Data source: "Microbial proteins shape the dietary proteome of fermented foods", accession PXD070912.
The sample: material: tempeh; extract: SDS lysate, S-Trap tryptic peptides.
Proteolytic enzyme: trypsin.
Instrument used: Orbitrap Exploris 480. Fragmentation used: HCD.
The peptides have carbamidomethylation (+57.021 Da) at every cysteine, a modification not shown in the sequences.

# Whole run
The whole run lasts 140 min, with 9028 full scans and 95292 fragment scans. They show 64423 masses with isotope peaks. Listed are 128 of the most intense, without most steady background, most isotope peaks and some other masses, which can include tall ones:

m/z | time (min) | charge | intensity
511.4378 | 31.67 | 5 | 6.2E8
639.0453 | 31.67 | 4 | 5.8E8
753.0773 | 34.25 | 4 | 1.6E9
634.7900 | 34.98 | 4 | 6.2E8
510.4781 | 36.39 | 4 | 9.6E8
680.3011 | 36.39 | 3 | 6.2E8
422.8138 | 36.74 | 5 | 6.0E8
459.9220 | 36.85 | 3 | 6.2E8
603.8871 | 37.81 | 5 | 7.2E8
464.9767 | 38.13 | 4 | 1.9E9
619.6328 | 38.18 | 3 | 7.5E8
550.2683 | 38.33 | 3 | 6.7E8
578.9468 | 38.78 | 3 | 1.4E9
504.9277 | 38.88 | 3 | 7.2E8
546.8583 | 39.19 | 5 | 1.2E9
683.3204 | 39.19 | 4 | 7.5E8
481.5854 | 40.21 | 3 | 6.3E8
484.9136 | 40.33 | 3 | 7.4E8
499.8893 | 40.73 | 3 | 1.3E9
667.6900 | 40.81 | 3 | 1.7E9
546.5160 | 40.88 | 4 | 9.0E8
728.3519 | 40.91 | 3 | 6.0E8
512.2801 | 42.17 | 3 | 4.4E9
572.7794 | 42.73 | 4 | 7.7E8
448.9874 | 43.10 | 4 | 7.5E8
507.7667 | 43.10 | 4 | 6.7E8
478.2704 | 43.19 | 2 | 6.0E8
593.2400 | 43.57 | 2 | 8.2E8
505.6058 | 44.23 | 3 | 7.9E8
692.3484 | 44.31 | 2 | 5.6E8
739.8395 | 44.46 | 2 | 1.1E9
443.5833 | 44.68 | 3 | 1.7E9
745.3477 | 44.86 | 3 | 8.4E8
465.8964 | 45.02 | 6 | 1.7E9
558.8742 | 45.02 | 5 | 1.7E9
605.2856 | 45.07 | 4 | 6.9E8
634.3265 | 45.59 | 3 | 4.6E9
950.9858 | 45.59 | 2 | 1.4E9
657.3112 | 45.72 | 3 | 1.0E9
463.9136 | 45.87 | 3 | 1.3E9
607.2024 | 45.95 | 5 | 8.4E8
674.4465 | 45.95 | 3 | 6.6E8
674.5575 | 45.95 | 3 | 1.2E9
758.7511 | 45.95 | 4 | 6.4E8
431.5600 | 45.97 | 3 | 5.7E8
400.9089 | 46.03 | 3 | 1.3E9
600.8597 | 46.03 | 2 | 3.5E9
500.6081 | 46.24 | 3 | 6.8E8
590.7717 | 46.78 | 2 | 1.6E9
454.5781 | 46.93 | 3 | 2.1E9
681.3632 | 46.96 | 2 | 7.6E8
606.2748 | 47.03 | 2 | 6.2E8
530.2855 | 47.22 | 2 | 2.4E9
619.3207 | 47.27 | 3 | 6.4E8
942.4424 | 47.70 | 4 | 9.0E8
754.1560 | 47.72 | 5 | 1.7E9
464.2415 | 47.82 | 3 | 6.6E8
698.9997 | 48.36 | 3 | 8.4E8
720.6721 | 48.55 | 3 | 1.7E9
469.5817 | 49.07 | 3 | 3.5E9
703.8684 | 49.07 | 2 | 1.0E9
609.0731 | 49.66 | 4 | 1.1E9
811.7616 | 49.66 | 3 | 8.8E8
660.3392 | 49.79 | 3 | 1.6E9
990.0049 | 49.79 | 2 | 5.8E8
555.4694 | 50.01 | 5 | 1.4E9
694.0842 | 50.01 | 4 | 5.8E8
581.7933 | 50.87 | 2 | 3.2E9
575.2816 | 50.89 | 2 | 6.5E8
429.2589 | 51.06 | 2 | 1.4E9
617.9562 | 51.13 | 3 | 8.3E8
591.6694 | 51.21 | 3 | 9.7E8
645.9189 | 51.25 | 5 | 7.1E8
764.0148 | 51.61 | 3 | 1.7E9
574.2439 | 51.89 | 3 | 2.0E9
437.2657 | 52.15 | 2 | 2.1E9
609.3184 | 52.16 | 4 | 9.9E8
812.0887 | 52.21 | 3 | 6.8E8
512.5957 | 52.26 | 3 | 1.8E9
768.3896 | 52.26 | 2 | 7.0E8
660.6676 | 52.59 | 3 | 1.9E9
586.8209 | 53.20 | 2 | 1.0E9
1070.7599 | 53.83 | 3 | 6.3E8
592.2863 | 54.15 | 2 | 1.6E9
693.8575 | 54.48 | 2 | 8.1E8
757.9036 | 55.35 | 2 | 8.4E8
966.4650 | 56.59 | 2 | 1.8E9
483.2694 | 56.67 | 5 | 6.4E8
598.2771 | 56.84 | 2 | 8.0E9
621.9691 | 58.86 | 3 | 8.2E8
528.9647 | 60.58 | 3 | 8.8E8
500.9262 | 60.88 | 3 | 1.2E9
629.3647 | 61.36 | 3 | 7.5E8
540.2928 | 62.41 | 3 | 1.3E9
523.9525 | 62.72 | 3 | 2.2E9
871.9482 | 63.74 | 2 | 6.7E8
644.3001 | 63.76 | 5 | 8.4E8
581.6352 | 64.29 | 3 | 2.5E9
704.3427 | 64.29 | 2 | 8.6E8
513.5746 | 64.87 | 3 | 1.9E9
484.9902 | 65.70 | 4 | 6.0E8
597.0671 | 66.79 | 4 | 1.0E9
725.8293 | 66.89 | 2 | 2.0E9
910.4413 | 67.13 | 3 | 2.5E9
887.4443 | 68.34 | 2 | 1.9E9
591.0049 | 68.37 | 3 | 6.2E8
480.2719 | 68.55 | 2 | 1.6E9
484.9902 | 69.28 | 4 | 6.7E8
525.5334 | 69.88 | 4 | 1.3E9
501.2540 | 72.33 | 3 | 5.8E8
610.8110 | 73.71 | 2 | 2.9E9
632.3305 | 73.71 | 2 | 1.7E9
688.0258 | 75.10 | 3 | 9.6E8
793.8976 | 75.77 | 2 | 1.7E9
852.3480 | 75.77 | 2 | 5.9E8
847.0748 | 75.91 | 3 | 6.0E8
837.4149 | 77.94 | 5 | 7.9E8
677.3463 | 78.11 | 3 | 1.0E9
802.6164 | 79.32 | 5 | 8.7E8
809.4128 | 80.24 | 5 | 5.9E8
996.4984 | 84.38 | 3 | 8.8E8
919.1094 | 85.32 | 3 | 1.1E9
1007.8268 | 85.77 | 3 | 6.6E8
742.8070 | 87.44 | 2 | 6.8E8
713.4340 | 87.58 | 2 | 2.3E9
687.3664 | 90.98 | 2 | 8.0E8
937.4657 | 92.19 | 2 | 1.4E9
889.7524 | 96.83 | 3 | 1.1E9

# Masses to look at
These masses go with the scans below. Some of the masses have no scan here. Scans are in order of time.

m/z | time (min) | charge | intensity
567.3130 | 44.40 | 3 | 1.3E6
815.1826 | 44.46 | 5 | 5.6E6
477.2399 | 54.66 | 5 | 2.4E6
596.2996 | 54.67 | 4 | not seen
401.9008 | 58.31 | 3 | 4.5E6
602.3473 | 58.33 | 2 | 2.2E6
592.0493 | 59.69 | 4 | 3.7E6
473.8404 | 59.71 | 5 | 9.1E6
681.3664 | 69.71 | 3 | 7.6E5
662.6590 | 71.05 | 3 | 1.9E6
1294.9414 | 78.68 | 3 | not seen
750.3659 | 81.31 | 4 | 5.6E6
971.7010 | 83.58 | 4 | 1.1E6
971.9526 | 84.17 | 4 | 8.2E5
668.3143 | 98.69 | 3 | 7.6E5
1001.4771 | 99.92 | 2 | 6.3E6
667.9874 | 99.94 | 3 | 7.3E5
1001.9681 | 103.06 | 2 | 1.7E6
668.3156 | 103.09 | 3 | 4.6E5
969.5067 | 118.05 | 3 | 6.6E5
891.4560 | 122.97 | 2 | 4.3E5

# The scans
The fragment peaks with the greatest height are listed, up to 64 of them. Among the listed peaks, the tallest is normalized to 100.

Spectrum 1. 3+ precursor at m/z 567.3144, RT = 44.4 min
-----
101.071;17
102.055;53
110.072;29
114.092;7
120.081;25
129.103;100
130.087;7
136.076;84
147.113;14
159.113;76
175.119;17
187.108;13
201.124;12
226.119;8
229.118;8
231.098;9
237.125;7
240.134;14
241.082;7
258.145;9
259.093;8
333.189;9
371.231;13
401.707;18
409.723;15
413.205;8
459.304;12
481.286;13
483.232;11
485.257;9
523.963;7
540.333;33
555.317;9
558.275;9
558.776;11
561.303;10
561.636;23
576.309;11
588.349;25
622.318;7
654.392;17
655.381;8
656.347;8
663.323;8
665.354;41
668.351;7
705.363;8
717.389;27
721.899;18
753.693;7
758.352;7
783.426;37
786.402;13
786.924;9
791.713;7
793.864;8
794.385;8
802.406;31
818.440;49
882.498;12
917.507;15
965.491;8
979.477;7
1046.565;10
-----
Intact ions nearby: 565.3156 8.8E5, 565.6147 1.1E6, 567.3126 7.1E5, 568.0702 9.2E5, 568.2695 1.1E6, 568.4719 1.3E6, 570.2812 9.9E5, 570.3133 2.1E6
Match: KELPSVEVTEEGVRK - 99%
Peak assignments: 147.113 (y1 +K), 459.304 (y4 +GVR), 588.349 (y5 +E), 717.389 (y6 +E), 818.440 (y7 +T), 409.723 (y7 2+), 917.507 (y8 +V), 665.354 (y12 2+), 721.899 (y13 2+ +L), 258.145 (b2 +KE), 371.231 (b3 +L), 555.317 (b5 +PS), 783.426 (b7 +VE), 882.498 (b8 +V), 129.103 (y1-H2O), 130.087 (y1-NH3), 656.347 (y12-H2O 2+), 240.134 (b2-H2O), 561.303 (p-H2O 3+), 561.636 (p-NH3 3+), 413.205 (internal PSVE), 102.055 (imm(E))

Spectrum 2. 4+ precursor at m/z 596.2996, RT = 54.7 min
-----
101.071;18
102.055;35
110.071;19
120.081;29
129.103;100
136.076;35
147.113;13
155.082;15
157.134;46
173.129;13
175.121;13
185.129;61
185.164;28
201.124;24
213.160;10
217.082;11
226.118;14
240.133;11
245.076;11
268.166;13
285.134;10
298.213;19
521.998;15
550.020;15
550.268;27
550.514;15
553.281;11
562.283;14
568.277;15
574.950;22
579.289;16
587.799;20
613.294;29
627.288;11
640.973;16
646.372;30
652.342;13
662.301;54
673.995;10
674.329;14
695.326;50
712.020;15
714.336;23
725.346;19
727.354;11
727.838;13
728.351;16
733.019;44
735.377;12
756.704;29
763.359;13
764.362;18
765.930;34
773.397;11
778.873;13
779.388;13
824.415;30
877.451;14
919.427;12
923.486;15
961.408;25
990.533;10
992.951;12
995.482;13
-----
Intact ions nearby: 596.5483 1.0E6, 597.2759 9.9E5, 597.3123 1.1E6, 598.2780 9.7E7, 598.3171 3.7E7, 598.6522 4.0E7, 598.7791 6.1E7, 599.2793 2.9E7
Match: IALVM(ox)DGRGHLQISCPHMSSR selected as M+1 - 80%; else other - 20%
Peak assignments: 175.121 (y1 +R), 714.336 (y6), 961.408 (y8 +SC), 574.950 (y15 3+), 919.427 (y16 2+ +D), 613.294 (y16 3+), 992.951 (y17 2+ +M(ox)), 662.301 (y17 3+), 695.326 (y18 3+ +V), 733.019 (y19 3+ +L), 550.020 (y19 4+), 756.704 (y20 3+ +A), 185.129 (b2 +IA), 298.213 (b3 +L), 157.134 (a2), 101.071 (imm(Q)), 110.071 (imm(H)), 550.268 (y19 4+ 13C), 550.514 (y19 4+ 13C2)

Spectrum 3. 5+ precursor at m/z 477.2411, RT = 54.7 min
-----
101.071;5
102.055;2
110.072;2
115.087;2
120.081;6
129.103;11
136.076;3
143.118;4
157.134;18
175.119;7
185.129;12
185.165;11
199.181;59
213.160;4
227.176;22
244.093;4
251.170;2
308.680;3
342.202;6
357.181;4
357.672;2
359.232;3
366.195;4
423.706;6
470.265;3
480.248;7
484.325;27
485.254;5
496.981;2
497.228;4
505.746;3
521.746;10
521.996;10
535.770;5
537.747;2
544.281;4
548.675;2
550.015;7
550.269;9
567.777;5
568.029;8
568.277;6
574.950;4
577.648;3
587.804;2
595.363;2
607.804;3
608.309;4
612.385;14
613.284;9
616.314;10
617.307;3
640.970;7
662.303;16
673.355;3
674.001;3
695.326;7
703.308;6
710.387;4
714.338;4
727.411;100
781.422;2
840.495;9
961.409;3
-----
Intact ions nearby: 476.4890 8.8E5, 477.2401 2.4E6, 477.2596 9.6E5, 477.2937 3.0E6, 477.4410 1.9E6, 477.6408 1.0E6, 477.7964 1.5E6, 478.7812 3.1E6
Match: IALVM(ox)DGRGHLQISCPHMSSR selected as M+1 - 70%; else other - 30%
Peak assignments: 175.119 (y1 +R), 714.338 (y6), 357.672 (y6 2+), 961.409 (y8 +SC), 537.747 (y9 2+ +I), 574.950 (y15 3+), 662.303 (y17 3+ +M(ox)D), 695.326 (y18 3+ +V), 185.129 (b2 +IA), 157.134 (a2), 101.071 (imm(Q)), 110.072 (imm(H))

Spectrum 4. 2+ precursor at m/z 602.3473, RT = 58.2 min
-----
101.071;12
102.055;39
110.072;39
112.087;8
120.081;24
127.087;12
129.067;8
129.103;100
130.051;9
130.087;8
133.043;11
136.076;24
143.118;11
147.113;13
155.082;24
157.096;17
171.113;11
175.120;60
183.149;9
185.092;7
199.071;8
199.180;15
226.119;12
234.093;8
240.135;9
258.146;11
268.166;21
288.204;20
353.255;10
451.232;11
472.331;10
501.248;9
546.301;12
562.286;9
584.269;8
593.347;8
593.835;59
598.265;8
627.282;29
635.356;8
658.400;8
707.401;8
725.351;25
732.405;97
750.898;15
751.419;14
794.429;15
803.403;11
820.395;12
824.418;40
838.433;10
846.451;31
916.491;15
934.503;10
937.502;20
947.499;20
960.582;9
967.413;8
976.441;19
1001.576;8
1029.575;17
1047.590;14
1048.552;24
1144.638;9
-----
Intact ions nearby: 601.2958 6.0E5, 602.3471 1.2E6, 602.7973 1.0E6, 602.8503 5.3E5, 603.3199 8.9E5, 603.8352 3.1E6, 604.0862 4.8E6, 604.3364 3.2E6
Match: RIFEGEALLR - 90%
Peak assignments: 175.120 (y1 +R), 288.204 (y2 +L), 472.331 (y4 +AL), 934.503 (y8), 1047.590 (y9 +I), 546.301 (b4), 803.403 (b7 +GEA), 916.491 (b8 +L), 1029.575 (b9 +L), 1001.576 (a9), 593.347 (p-H2O 2+), 593.835 (p-NH3 2+), 102.055 (imm(E)), 112.087 (imm(R-NH3)), 120.081 (imm(F))

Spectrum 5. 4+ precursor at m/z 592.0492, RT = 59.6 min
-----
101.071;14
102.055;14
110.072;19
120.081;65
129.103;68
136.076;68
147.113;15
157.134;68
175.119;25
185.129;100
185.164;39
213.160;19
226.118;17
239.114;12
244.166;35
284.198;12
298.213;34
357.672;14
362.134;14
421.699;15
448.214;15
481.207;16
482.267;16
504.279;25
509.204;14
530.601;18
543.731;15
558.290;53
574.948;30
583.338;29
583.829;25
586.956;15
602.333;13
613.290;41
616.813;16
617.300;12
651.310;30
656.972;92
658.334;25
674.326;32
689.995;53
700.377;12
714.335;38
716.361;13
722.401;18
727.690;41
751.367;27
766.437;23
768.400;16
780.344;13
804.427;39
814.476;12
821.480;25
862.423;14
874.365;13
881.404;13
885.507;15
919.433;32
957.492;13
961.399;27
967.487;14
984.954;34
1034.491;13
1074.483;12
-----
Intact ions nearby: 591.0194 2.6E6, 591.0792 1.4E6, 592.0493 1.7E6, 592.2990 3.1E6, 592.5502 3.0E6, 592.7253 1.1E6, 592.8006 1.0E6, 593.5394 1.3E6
Match: IALVMDGRGHLQISCPHMSSR - 99%
Peak assignments: 175.119 (y1 +R), 714.335 (y6), 357.672 (y6 2+), 874.365 (y7 +C), 961.399 (y8 +S), 481.207 (y8 2+), 1074.483 (y9 +I), 574.948 (y15 3+), 919.433 (y16 2+ +D), 613.290 (y16 3+), 984.954 (y17 2+ +M), 656.972 (y17 3+), 1034.491 (y18 2+ +V), 689.995 (y18 3+), 727.690 (y19 3+ +L), 751.367 (y20 3+ +A), 185.129 (b2 +IA), 298.213 (b3 +L), 700.377 (b7), 157.134 (a2), 185.164 (internal LV-CO), 213.160 (internal LV), 284.198 (internal ALV), 101.071 (imm(Q)), 110.072 (imm(H))

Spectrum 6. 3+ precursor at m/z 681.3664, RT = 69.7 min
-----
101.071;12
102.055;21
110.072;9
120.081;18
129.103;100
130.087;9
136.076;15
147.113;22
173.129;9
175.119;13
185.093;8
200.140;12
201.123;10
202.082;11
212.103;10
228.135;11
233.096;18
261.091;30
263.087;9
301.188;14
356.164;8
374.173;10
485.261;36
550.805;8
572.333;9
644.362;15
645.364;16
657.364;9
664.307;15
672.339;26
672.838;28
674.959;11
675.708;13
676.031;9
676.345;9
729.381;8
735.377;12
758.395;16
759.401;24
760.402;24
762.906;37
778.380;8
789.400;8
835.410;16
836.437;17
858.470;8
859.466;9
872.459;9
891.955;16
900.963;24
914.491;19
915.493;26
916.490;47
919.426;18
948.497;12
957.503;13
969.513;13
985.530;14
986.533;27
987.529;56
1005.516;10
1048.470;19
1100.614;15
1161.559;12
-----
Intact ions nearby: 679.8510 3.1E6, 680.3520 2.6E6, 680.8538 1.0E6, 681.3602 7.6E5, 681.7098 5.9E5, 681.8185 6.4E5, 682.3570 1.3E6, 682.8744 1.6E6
Match: KIEFPNPNEESRLDILK - 99%
Peak assignments: 147.113 (y1 +K), 657.364 (y11 2+), 762.906 (y13 2+ +PN), 836.437 (y14 2+ +F), 900.963 (y15 2+ +E), 957.503 (y16 2+ +I), 835.410 (b14 2+), 891.955 (b15 2+ +I), 948.497 (b16 2+ +L), 129.103 (y1-H2O), 130.087 (y1-NH3), 102.055 (imm(E)), 120.081 (imm(F))
Looks chimeric with: EMIAGVNPCVIR (2+, m/z 679.85): 175.119 (y1), 261.091 (b2), 374.173 (b3), 758.395 (y6), 914.491 (y8), 985.530 (y9)

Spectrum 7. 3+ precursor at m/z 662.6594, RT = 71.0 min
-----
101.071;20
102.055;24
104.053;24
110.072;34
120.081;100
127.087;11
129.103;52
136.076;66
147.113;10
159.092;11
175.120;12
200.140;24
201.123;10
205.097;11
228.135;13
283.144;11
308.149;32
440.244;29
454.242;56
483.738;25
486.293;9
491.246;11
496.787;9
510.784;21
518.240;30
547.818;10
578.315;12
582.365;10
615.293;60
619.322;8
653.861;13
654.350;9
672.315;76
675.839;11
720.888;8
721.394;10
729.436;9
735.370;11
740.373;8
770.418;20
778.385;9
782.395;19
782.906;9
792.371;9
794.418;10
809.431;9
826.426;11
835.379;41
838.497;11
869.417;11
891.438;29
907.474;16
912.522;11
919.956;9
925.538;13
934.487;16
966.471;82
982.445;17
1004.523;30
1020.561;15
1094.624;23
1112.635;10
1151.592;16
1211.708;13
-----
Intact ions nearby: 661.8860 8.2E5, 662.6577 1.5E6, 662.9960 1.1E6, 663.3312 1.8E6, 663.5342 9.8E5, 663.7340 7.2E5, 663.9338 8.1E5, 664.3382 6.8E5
Match: FGMSPSKGVLFYGPPGCGK - 99%
Peak assignments: 147.113 (y1 +K), 518.240 (y5), 615.293 (y6 +P), 308.149 (y6 2+), 672.315 (y7 +G), 835.379 (y8 +Y), 982.445 (y9 +F), 919.956 (y18 2+), 205.097 (b2 +FG), 792.371 (b8), 891.438 (b9 +V), 1004.523 (b10 +L), 1151.592 (b11 +F), 129.103 (y1-H2O), 582.365 (internal PSKGVL), 104.053 (imm(M)), 120.081 (imm(F)), 136.076 (imm(Y))

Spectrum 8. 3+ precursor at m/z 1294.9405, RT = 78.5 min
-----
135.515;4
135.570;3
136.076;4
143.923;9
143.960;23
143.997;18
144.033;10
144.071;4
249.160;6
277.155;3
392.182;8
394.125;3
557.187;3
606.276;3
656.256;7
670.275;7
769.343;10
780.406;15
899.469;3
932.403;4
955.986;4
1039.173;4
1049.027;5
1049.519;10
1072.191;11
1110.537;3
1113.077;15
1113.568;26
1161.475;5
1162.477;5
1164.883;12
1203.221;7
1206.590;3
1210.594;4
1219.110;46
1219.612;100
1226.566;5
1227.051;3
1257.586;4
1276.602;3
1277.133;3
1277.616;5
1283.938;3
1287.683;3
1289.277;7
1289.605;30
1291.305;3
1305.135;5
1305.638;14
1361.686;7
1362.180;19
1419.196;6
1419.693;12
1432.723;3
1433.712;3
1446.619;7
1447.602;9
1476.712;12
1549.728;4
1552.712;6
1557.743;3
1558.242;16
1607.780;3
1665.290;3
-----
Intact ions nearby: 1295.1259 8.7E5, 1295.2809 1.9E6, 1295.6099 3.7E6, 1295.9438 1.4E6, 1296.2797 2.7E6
Match: IYDYDVYNDLGDPDKGENHARPVLGGNDTFPYPR - 90%
Peak assignments: 780.406 (y6), 1432.723 (y13), 955.986 (y17 2+), 1049.027 (y19 2+ +GE), 1113.077 (y20 2+ +K), 1219.110 (y22 2+ +PD), 1276.602 (y23 2+ +D), 1305.135 (y24 2+ +G), 1361.686 (y25 2+ +L), 1419.196 (y26 2+ +D), 1557.743 (y28 2+ +YN), 277.155 (b2 +IY), 392.182 (b3 +D), 670.275 (b5 +YD), 769.343 (b6 +V), 932.403 (b7 +Y), 1161.475 (b9 +ND), 1446.619 (b12 +LGD), 1210.594 (y22-NH3 2+), 249.160 (a2), 1289.277 (p-NH3 3+), 394.125 (internal DYD), 557.187 (internal YDYD), 136.076 (imm(Y)), 1162.477 (b9 13C), 1219.612 (y22 2+ 13C), 1289.605 (p-NH3 3+ 13C), 1305.638 (y24 2+ 13C), 1362.180 (y25 2+ 13C), 1419.693 (y26 2+ 13C)

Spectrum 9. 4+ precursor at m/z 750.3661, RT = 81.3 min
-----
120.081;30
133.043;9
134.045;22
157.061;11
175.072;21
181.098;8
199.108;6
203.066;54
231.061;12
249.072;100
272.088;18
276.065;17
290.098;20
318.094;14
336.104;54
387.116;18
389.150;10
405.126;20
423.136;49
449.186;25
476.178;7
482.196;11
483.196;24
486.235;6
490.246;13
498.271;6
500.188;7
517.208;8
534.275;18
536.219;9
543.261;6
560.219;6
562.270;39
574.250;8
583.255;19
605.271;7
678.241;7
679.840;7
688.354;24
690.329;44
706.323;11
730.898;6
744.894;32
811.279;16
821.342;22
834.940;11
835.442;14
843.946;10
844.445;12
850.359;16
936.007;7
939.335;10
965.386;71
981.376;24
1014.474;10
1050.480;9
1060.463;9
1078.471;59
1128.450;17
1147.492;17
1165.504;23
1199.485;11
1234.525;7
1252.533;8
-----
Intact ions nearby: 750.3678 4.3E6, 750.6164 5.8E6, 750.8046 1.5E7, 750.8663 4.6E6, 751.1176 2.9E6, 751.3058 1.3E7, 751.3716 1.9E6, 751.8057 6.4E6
Match: TDHQPIKEAALGNIPTIAFCDTDSPMR - 90%
Peak assignments: 490.246 (y4), 605.271 (y5 +D), 706.323 (y6 +T), 821.342 (y7 +D), 981.376 (y8 +C), 1128.450 (y9 +F), 1199.485 (y10 +A), 482.196 (b4), 688.354 (b13 2+), 744.894 (b14 2+ +I), 843.946 (b16 2+ +PT), 936.007 (b18 2+ +IA), 679.840 (b13-NH3 2+), 834.940 (b16-H2O 2+), 835.442 (b16-NH3 2+), 120.081 (imm(F)), 133.043 (imm(C(cam))), 844.445 (b16 2+ 13C)
Looks chimeric with: FGPM(ox)IQCDLSSDD (2+, m/z 750.80): 134.045 (y1), 249.072 (y2), 336.104 (y3), 423.136 (y4), 449.186 (b4), 536.219 (y5), 562.270 (b5), 690.329 (b6), 811.279 (y7), 850.359 (b7), 939.335 (y8), 965.386 (b8), 1078.471 (b9), 1165.504 (b10), 1252.533 (b11)

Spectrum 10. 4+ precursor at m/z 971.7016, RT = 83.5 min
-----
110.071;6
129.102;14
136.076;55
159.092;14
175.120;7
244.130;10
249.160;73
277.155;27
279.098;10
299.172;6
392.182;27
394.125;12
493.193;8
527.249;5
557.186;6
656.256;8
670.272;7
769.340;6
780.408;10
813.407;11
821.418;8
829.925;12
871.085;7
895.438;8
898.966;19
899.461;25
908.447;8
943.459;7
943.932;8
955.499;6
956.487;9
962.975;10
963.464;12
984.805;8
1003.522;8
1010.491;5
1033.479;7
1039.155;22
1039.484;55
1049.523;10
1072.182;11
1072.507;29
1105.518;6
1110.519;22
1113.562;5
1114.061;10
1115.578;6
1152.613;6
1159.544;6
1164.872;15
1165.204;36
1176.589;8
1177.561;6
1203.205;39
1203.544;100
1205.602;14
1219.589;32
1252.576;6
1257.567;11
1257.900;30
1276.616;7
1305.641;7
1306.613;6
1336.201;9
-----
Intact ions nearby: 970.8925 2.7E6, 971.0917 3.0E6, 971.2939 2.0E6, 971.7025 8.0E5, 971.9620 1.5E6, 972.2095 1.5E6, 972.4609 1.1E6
Relative to scan 8, the neutral mass is about 0.98 Da heavier. The peaks in common include that scan's b2, b3, b5, b6 and y6. Shifted by that mass, divided by the ion's charge: scan 8's y17 2+ to 956.487, y19 2+ to 1049.523, y20 2+ to 1113.562, y22 2+ to 1219.589, y24 2+ to 1305.641.
Match: IYDYDVYNDLGDPDKGEN(deam)HARPVLGGNDTFPYPR - 60%; else IYDYDVYNDLGDPDKGENHARPVLGGN(deam)DTFPYPR - 30%
The doubt is over which residue is modified.
Peak assignments (top candidate): 175.120 (y1 +R), 780.408 (y6), 895.438 (y7 +D), 898.966 (y16 2+), 956.487 (y17 2+ +N(deam)), 1049.523 (y19 2+ +GE), 1113.562 (y20 2+ +K), 1219.589 (y22 2+ +PD), 813.407 (y22 3+), 1305.641 (y24 2+ +GD), 908.447 (y25 3+ +L), 984.805 (y27 3+ +ND), 1039.155 (y28 3+ +Y), 1072.182 (y29 3+ +V), 1110.519 (y30 3+ +D), 1164.872 (y31 3+ +Y), 1203.205 (y32 3+ +D), 1257.567 (y33 3+ +Y), 277.155 (b2 +IY), 392.182 (b3 +D), 670.272 (b5 +YD), 769.340 (b6 +V), 1105.518 (y10-H2O), 821.418 (y15-H2O 2+), 249.160 (a2), 244.130 (internal DK), 279.098 (internal YD), 394.125 (internal DYD), 493.193 (internal DYDV), 527.249 (internal PDKGE), 557.186 (internal YDYD), 110.071 (imm(H)), 136.076 (imm(Y)), 899.461 (y16 2+ 13C), 1039.484 (y28 3+ 13C), 1072.507 (y29 3+ 13C), 1114.061 (y20 2+ 13C), 1165.204 (y31 3+ 13C), 1203.544 (y32 3+ 13C), 1257.900 (y33 3+ 13C)

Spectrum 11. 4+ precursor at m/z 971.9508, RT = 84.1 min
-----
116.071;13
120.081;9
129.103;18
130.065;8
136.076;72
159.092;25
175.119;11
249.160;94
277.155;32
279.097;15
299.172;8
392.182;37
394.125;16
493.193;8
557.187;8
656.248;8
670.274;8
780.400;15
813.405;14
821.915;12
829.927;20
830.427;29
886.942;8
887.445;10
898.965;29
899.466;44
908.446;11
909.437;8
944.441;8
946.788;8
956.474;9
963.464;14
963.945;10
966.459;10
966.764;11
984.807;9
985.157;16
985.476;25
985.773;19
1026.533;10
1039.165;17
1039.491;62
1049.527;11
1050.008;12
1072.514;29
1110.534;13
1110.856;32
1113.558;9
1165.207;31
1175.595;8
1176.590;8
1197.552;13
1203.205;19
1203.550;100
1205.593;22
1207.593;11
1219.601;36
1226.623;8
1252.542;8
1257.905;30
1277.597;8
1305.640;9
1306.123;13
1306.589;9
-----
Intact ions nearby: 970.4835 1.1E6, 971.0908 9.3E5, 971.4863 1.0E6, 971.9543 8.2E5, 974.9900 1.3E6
Match: IYDYDVYN(deam)DLGDPDKGEN(deam)HARPVLGGNDTFPYPR - 45%; else IYDYDVYNDLGDPDKGEN(deam)HARPVLGGNDTFPYPR selected as M+1 - 40%; else other - 15%
A deamidated peptide is hard to tell from a heavier isotope of the unmodified one.
Peak assignments (top candidate): 175.119 (y1 +R), 780.400 (y6), 830.427 (y15 2+), 898.965 (y16 2+ +H), 956.474 (y17 2+ +N(deam)), 1049.527 (y19 2+ +GE), 1113.558 (y20 2+ +K), 1219.601 (y22 2+ +PD), 813.405 (y22 3+), 1305.640 (y24 2+ +GD), 908.446 (y25 3+ +L), 946.788 (y26 3+ +D), 1039.491 (y28 3+ +YN(deam)), 1072.514 (y29 3+ +V), 1110.856 (y30 3+ +D), 1165.207 (y31 3+ +Y), 1203.550 (y32 3+ +D), 1257.905 (y33 3+ +Y), 277.155 (b2 +IY), 392.182 (b3 +D), 670.274 (b5 +YD), 821.915 (y15-NH3 2+), 249.160 (a2), 279.097 (internal YD), 394.125 (internal DYD), 493.193 (internal DYDV), 557.187 (internal YDYD), 120.081 (imm(F)), 136.076 (imm(Y)), 899.466 (y16 2+ 13C)

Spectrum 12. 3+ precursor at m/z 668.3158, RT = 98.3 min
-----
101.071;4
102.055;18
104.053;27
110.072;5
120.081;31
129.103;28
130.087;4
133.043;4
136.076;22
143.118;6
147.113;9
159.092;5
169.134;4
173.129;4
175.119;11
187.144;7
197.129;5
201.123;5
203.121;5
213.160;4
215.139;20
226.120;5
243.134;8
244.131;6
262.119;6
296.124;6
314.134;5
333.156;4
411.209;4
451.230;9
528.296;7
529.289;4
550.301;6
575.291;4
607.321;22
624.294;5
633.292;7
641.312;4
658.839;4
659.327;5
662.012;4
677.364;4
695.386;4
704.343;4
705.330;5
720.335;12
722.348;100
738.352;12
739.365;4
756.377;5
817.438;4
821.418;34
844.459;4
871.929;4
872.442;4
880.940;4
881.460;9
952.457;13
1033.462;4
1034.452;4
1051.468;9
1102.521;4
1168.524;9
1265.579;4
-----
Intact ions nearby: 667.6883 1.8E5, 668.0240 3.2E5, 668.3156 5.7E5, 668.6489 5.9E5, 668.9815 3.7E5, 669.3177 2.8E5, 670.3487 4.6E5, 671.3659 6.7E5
Match: ELAFNYPSEMVN(deam)GVFER - 99%
Peak assignments: 175.119 (y1 +R), 451.230 (y3 +FE), 226.120 (y3 2+), 550.301 (y4 +V), 607.321 (y5 +G), 722.348 (y6 +N(deam)), 821.418 (y7 +V), 411.209 (y7 2+), 952.457 (y8 +M), 1168.524 (y10 +SE), 1265.579 (y11 +P), 633.292 (y11 2+), 243.134 (b2 +EL), 575.291 (b5 +AFN), 738.352 (b6 +Y), 1051.468 (b9 +PSE), 704.343 (y6-H2O), 705.330 (y6-NH3), 624.294 (y11-H2O 2+), 720.335 (b6-H2O), 1033.462 (b9-H2O), 1034.452 (b9-NH3), 102.055 (a1), 215.139 (a2), 262.119 (internal FN), 296.124 (internal PSE-H2O), 314.134 (internal PSE), 333.156 (internal AFN), 104.053 (imm(M)), 120.081 (imm(F)), 136.076 (imm(Y))

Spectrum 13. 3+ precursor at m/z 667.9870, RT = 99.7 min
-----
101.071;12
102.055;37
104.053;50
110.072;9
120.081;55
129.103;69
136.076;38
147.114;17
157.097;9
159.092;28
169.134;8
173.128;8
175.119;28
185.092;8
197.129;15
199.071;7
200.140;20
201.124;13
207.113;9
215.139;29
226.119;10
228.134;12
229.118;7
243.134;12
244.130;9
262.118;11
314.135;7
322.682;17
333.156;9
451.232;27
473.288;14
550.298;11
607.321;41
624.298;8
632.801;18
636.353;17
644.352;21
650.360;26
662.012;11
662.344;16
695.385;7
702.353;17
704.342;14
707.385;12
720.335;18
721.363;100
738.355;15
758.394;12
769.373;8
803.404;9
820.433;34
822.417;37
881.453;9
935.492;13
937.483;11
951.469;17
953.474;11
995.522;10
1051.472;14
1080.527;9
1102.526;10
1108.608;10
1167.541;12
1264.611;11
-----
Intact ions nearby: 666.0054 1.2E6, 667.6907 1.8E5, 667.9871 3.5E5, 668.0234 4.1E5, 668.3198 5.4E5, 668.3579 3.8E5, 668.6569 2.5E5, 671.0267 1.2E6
Relative to scan 12, this peptide measures about 0.99 Da lighter. The peaks in common include scan 12's b2, b6, b9, y1, y3, y3 2+, y4 and y5. Shifted by that mass: that scan's y6 to 721.363, y7 to 820.433, y8 to 951.469, y10 to 1167.541, y11 to 1264.611.
Match: ELAFNYPSEMVNGVFER - 99%
Peak assignments: 175.119 (y1 +R), 451.232 (y3 +FE), 226.119 (y3 2+), 550.298 (y4 +V), 607.321 (y5 +G), 721.363 (y6 +N), 820.433 (y7 +V), 951.469 (y8 +M), 1080.527 (y9 +E), 1167.541 (y10 +S), 1264.611 (y11 +P), 632.801 (y11 2+), 243.134 (b2 +EL), 738.355 (b6), 1051.472 (b9 +PSE), 704.342 (y6-NH3), 803.404 (y7-NH3), 624.298 (y11-NH3 2+), 720.335 (b6-H2O), 102.055 (a1), 215.139 (a2), 129.103 (internal GV-CO), 157.097 (internal GV), 185.092 (internal PS), 262.118 (internal FN), 314.135 (internal PSE), 333.156 (internal AFN), 104.053 (imm(M)), 120.081 (imm(F)), 136.076 (imm(Y))
Looks chimeric with: AATDPVFPPGIIDAYGIQR (3+, m/z 667.69): 244.130 (b3), 707.385 (y6), 935.492 (y8), 953.474 (b10)

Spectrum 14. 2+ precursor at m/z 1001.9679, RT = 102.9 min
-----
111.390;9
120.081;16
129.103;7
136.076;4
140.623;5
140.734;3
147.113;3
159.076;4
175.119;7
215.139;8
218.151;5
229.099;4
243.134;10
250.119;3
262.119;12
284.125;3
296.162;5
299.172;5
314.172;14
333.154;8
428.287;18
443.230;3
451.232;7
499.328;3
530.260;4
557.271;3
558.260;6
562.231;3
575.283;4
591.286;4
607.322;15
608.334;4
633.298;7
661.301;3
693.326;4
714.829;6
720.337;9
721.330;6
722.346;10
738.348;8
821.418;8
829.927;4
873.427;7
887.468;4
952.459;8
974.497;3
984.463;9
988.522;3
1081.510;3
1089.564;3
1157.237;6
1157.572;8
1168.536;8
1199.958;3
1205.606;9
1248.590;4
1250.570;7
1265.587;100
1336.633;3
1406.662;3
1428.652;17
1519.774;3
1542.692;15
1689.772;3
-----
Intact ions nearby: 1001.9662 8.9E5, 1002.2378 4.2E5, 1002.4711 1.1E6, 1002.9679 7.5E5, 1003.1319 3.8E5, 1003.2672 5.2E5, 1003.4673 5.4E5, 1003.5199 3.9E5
The same neutral mass as scan 12, in a different charge state, but 5 min later. The peaks in common include that scan's y3, y5, y6, y7, y8, y10, y11 and y11 2+.
Match: ELAFNYPSEMVN(deam)GVFER - 99%
Peak assignments: 175.119 (y1 +R), 451.232 (y3 +FE), 607.322 (y5 +GV), 722.346 (y6 +N(deam)), 821.418 (y7 +V), 952.459 (y8 +M), 1081.510 (y9 +E), 1168.536 (y10 +S), 1265.587 (y11 +P), 633.298 (y11 2+), 1428.652 (y12 +Y), 714.829 (y12 2+), 1542.692 (y13 +N), 1689.772 (y14 +F), 243.134 (b2 +EL), 314.172 (b3 +A), 575.283 (b5 +FN), 738.348 (b6 +Y), 296.162 (b3-H2O), 443.230 (b4-H2O), 557.271 (b5-H2O), 558.260 (b5-NH3), 720.337 (b6-H2O), 215.139 (a2), 262.119 (internal FN), 333.154 (internal AFN), 120.081 (imm(F)), 136.076 (imm(Y))

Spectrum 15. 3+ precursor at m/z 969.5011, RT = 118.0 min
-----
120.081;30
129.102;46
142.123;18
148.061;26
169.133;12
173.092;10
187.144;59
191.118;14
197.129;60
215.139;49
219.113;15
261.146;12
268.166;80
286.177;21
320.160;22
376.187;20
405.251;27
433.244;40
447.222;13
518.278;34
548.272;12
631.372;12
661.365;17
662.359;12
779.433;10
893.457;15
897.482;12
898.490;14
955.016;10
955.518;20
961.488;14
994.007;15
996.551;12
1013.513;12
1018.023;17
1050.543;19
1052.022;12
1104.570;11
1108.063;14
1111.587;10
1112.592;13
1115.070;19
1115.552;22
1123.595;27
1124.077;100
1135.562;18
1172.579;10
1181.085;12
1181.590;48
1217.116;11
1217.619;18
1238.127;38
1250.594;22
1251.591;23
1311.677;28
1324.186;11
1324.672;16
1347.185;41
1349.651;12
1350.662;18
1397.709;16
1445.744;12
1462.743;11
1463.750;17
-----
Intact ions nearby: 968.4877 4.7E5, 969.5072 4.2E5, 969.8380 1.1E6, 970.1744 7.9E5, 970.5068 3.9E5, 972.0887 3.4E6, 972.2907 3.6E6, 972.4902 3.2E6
Match: ITAFLDPDGWKTVLVDNQDFLKELE - 99%
Peak assignments: 148.061 (y1 +E), 261.146 (y2 +L), 518.278 (y4 +KE), 631.372 (y5 +L), 893.457 (y7 +DF), 1135.562 (y9 +NQ), 1250.594 (y10 +D), 1349.651 (y11 +V), 1462.743 (y12 +L), 1181.085 (y20 2+), 215.139 (b2 +IT), 286.177 (b3 +A), 433.244 (b4 +F), 661.365 (b6 +LD), 1115.070 (y19-NH3 2+), 1172.579 (y20-NH3 2+), 197.129 (b2-H2O), 268.166 (b3-H2O), 187.144 (a2), 405.251 (a4), 173.092 (internal TA), 191.118 (internal AF-CO), 219.113 (internal AF), 320.160 (internal TAF), 376.187 (internal FLD), 447.222 (internal AFLD), 120.081 (imm(F)), 1251.591 (y10 13C), 1350.662 (y11 13C), 1463.750 (y12 13C)

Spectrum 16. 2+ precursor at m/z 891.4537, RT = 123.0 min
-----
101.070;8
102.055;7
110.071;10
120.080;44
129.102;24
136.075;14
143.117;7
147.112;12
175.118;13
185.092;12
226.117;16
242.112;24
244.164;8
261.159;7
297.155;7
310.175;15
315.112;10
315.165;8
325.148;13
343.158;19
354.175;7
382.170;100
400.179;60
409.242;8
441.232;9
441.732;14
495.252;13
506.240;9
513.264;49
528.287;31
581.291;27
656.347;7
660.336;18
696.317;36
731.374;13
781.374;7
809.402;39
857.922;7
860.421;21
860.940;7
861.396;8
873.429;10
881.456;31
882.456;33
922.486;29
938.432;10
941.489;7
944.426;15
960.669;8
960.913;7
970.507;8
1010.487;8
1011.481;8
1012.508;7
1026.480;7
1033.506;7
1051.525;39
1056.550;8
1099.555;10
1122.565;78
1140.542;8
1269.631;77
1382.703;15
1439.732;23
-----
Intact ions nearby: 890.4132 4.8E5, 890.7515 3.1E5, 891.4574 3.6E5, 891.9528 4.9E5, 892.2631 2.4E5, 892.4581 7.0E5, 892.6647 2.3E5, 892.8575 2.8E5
Match: (ac)-AAGTGLFAEILDGDVYK - 99%
Peak assignments: 147.112 (y1 +K), 310.175 (y2 +Y), 409.242 (y3 +V), 581.291 (y5 +GD), 696.317 (y6 +D), 809.402 (y7 +L), 922.486 (y8 +I), 1051.525 (y9 +E), 1122.565 (y10 +A), 1269.631 (y11 +F), 1382.703 (y12 +L), 1439.732 (y13 +G), 185.092 (b2 +(ac)-AA), 242.112 (b3 +G), 343.158 (b4 +T), 400.179 (b5 +G), 513.264 (b6 +L), 660.336 (b7 +F), 731.374 (b8 +A), 860.421 (b9 +E), 129.102 (y1-H2O), 1033.506 (y9-H2O), 325.148 (b4-H2O), 382.170 (b5-H2O), 495.252 (b6-H2O), 315.165 (a4), 261.159 (internal LF), 102.055 (imm(E)), 120.080 (imm(F)), 136.075 (imm(Y))

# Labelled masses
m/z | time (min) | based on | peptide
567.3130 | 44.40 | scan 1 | KELPSVEVTEEGVRK
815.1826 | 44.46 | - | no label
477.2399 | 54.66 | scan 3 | IALVM(ox)DGRGHLQISCPHMSSR selected as M+1 (uncertain)
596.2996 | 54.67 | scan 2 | IALVM(ox)DGRGHLQISCPHMSSR selected as M+1 (uncertain)
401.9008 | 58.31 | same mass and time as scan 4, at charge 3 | RIFEGEALLR
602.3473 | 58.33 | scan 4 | RIFEGEALLR
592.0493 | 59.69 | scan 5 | IALVMDGRGHLQISCPHMSSR
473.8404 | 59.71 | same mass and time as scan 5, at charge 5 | IALVMDGRGHLQISCPHMSSR
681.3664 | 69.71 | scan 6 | KIEFPNPNEESRLDILK
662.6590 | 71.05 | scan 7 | FGMSPSKGVLFYGPPGCGK
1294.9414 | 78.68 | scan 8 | IYDYDVYNDLGDPDKGENHARPVLGGNDTFPYPR
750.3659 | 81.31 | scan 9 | TDHQPIKEAALGNIPTIAFCDTDSPMR
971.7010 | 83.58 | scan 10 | IYDYDVYNDLGDPDKGEN(deam)HARPVLGGNDTFPYPR (site uncertain)
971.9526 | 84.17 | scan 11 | IYDYDVYN(deam)DLGDPDKGEN(deam)HARPVLGGNDTFPYPR (uncertain)
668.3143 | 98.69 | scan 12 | ELAFNYPSEMVN(deam)GVFER
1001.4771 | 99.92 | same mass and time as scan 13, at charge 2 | ELAFNYPSEMVNGVFER
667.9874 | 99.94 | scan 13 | ELAFNYPSEMVNGVFER
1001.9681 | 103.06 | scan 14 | ELAFNYPSEMVN(deam)GVFER
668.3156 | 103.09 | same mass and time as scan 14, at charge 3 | ELAFNYPSEMVN(deam)GVFER
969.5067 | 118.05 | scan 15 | ITAFLDPDGWKTVLVDNQDFLKELE
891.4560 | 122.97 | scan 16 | (ac)-AAGTGLFAEILDGDVYK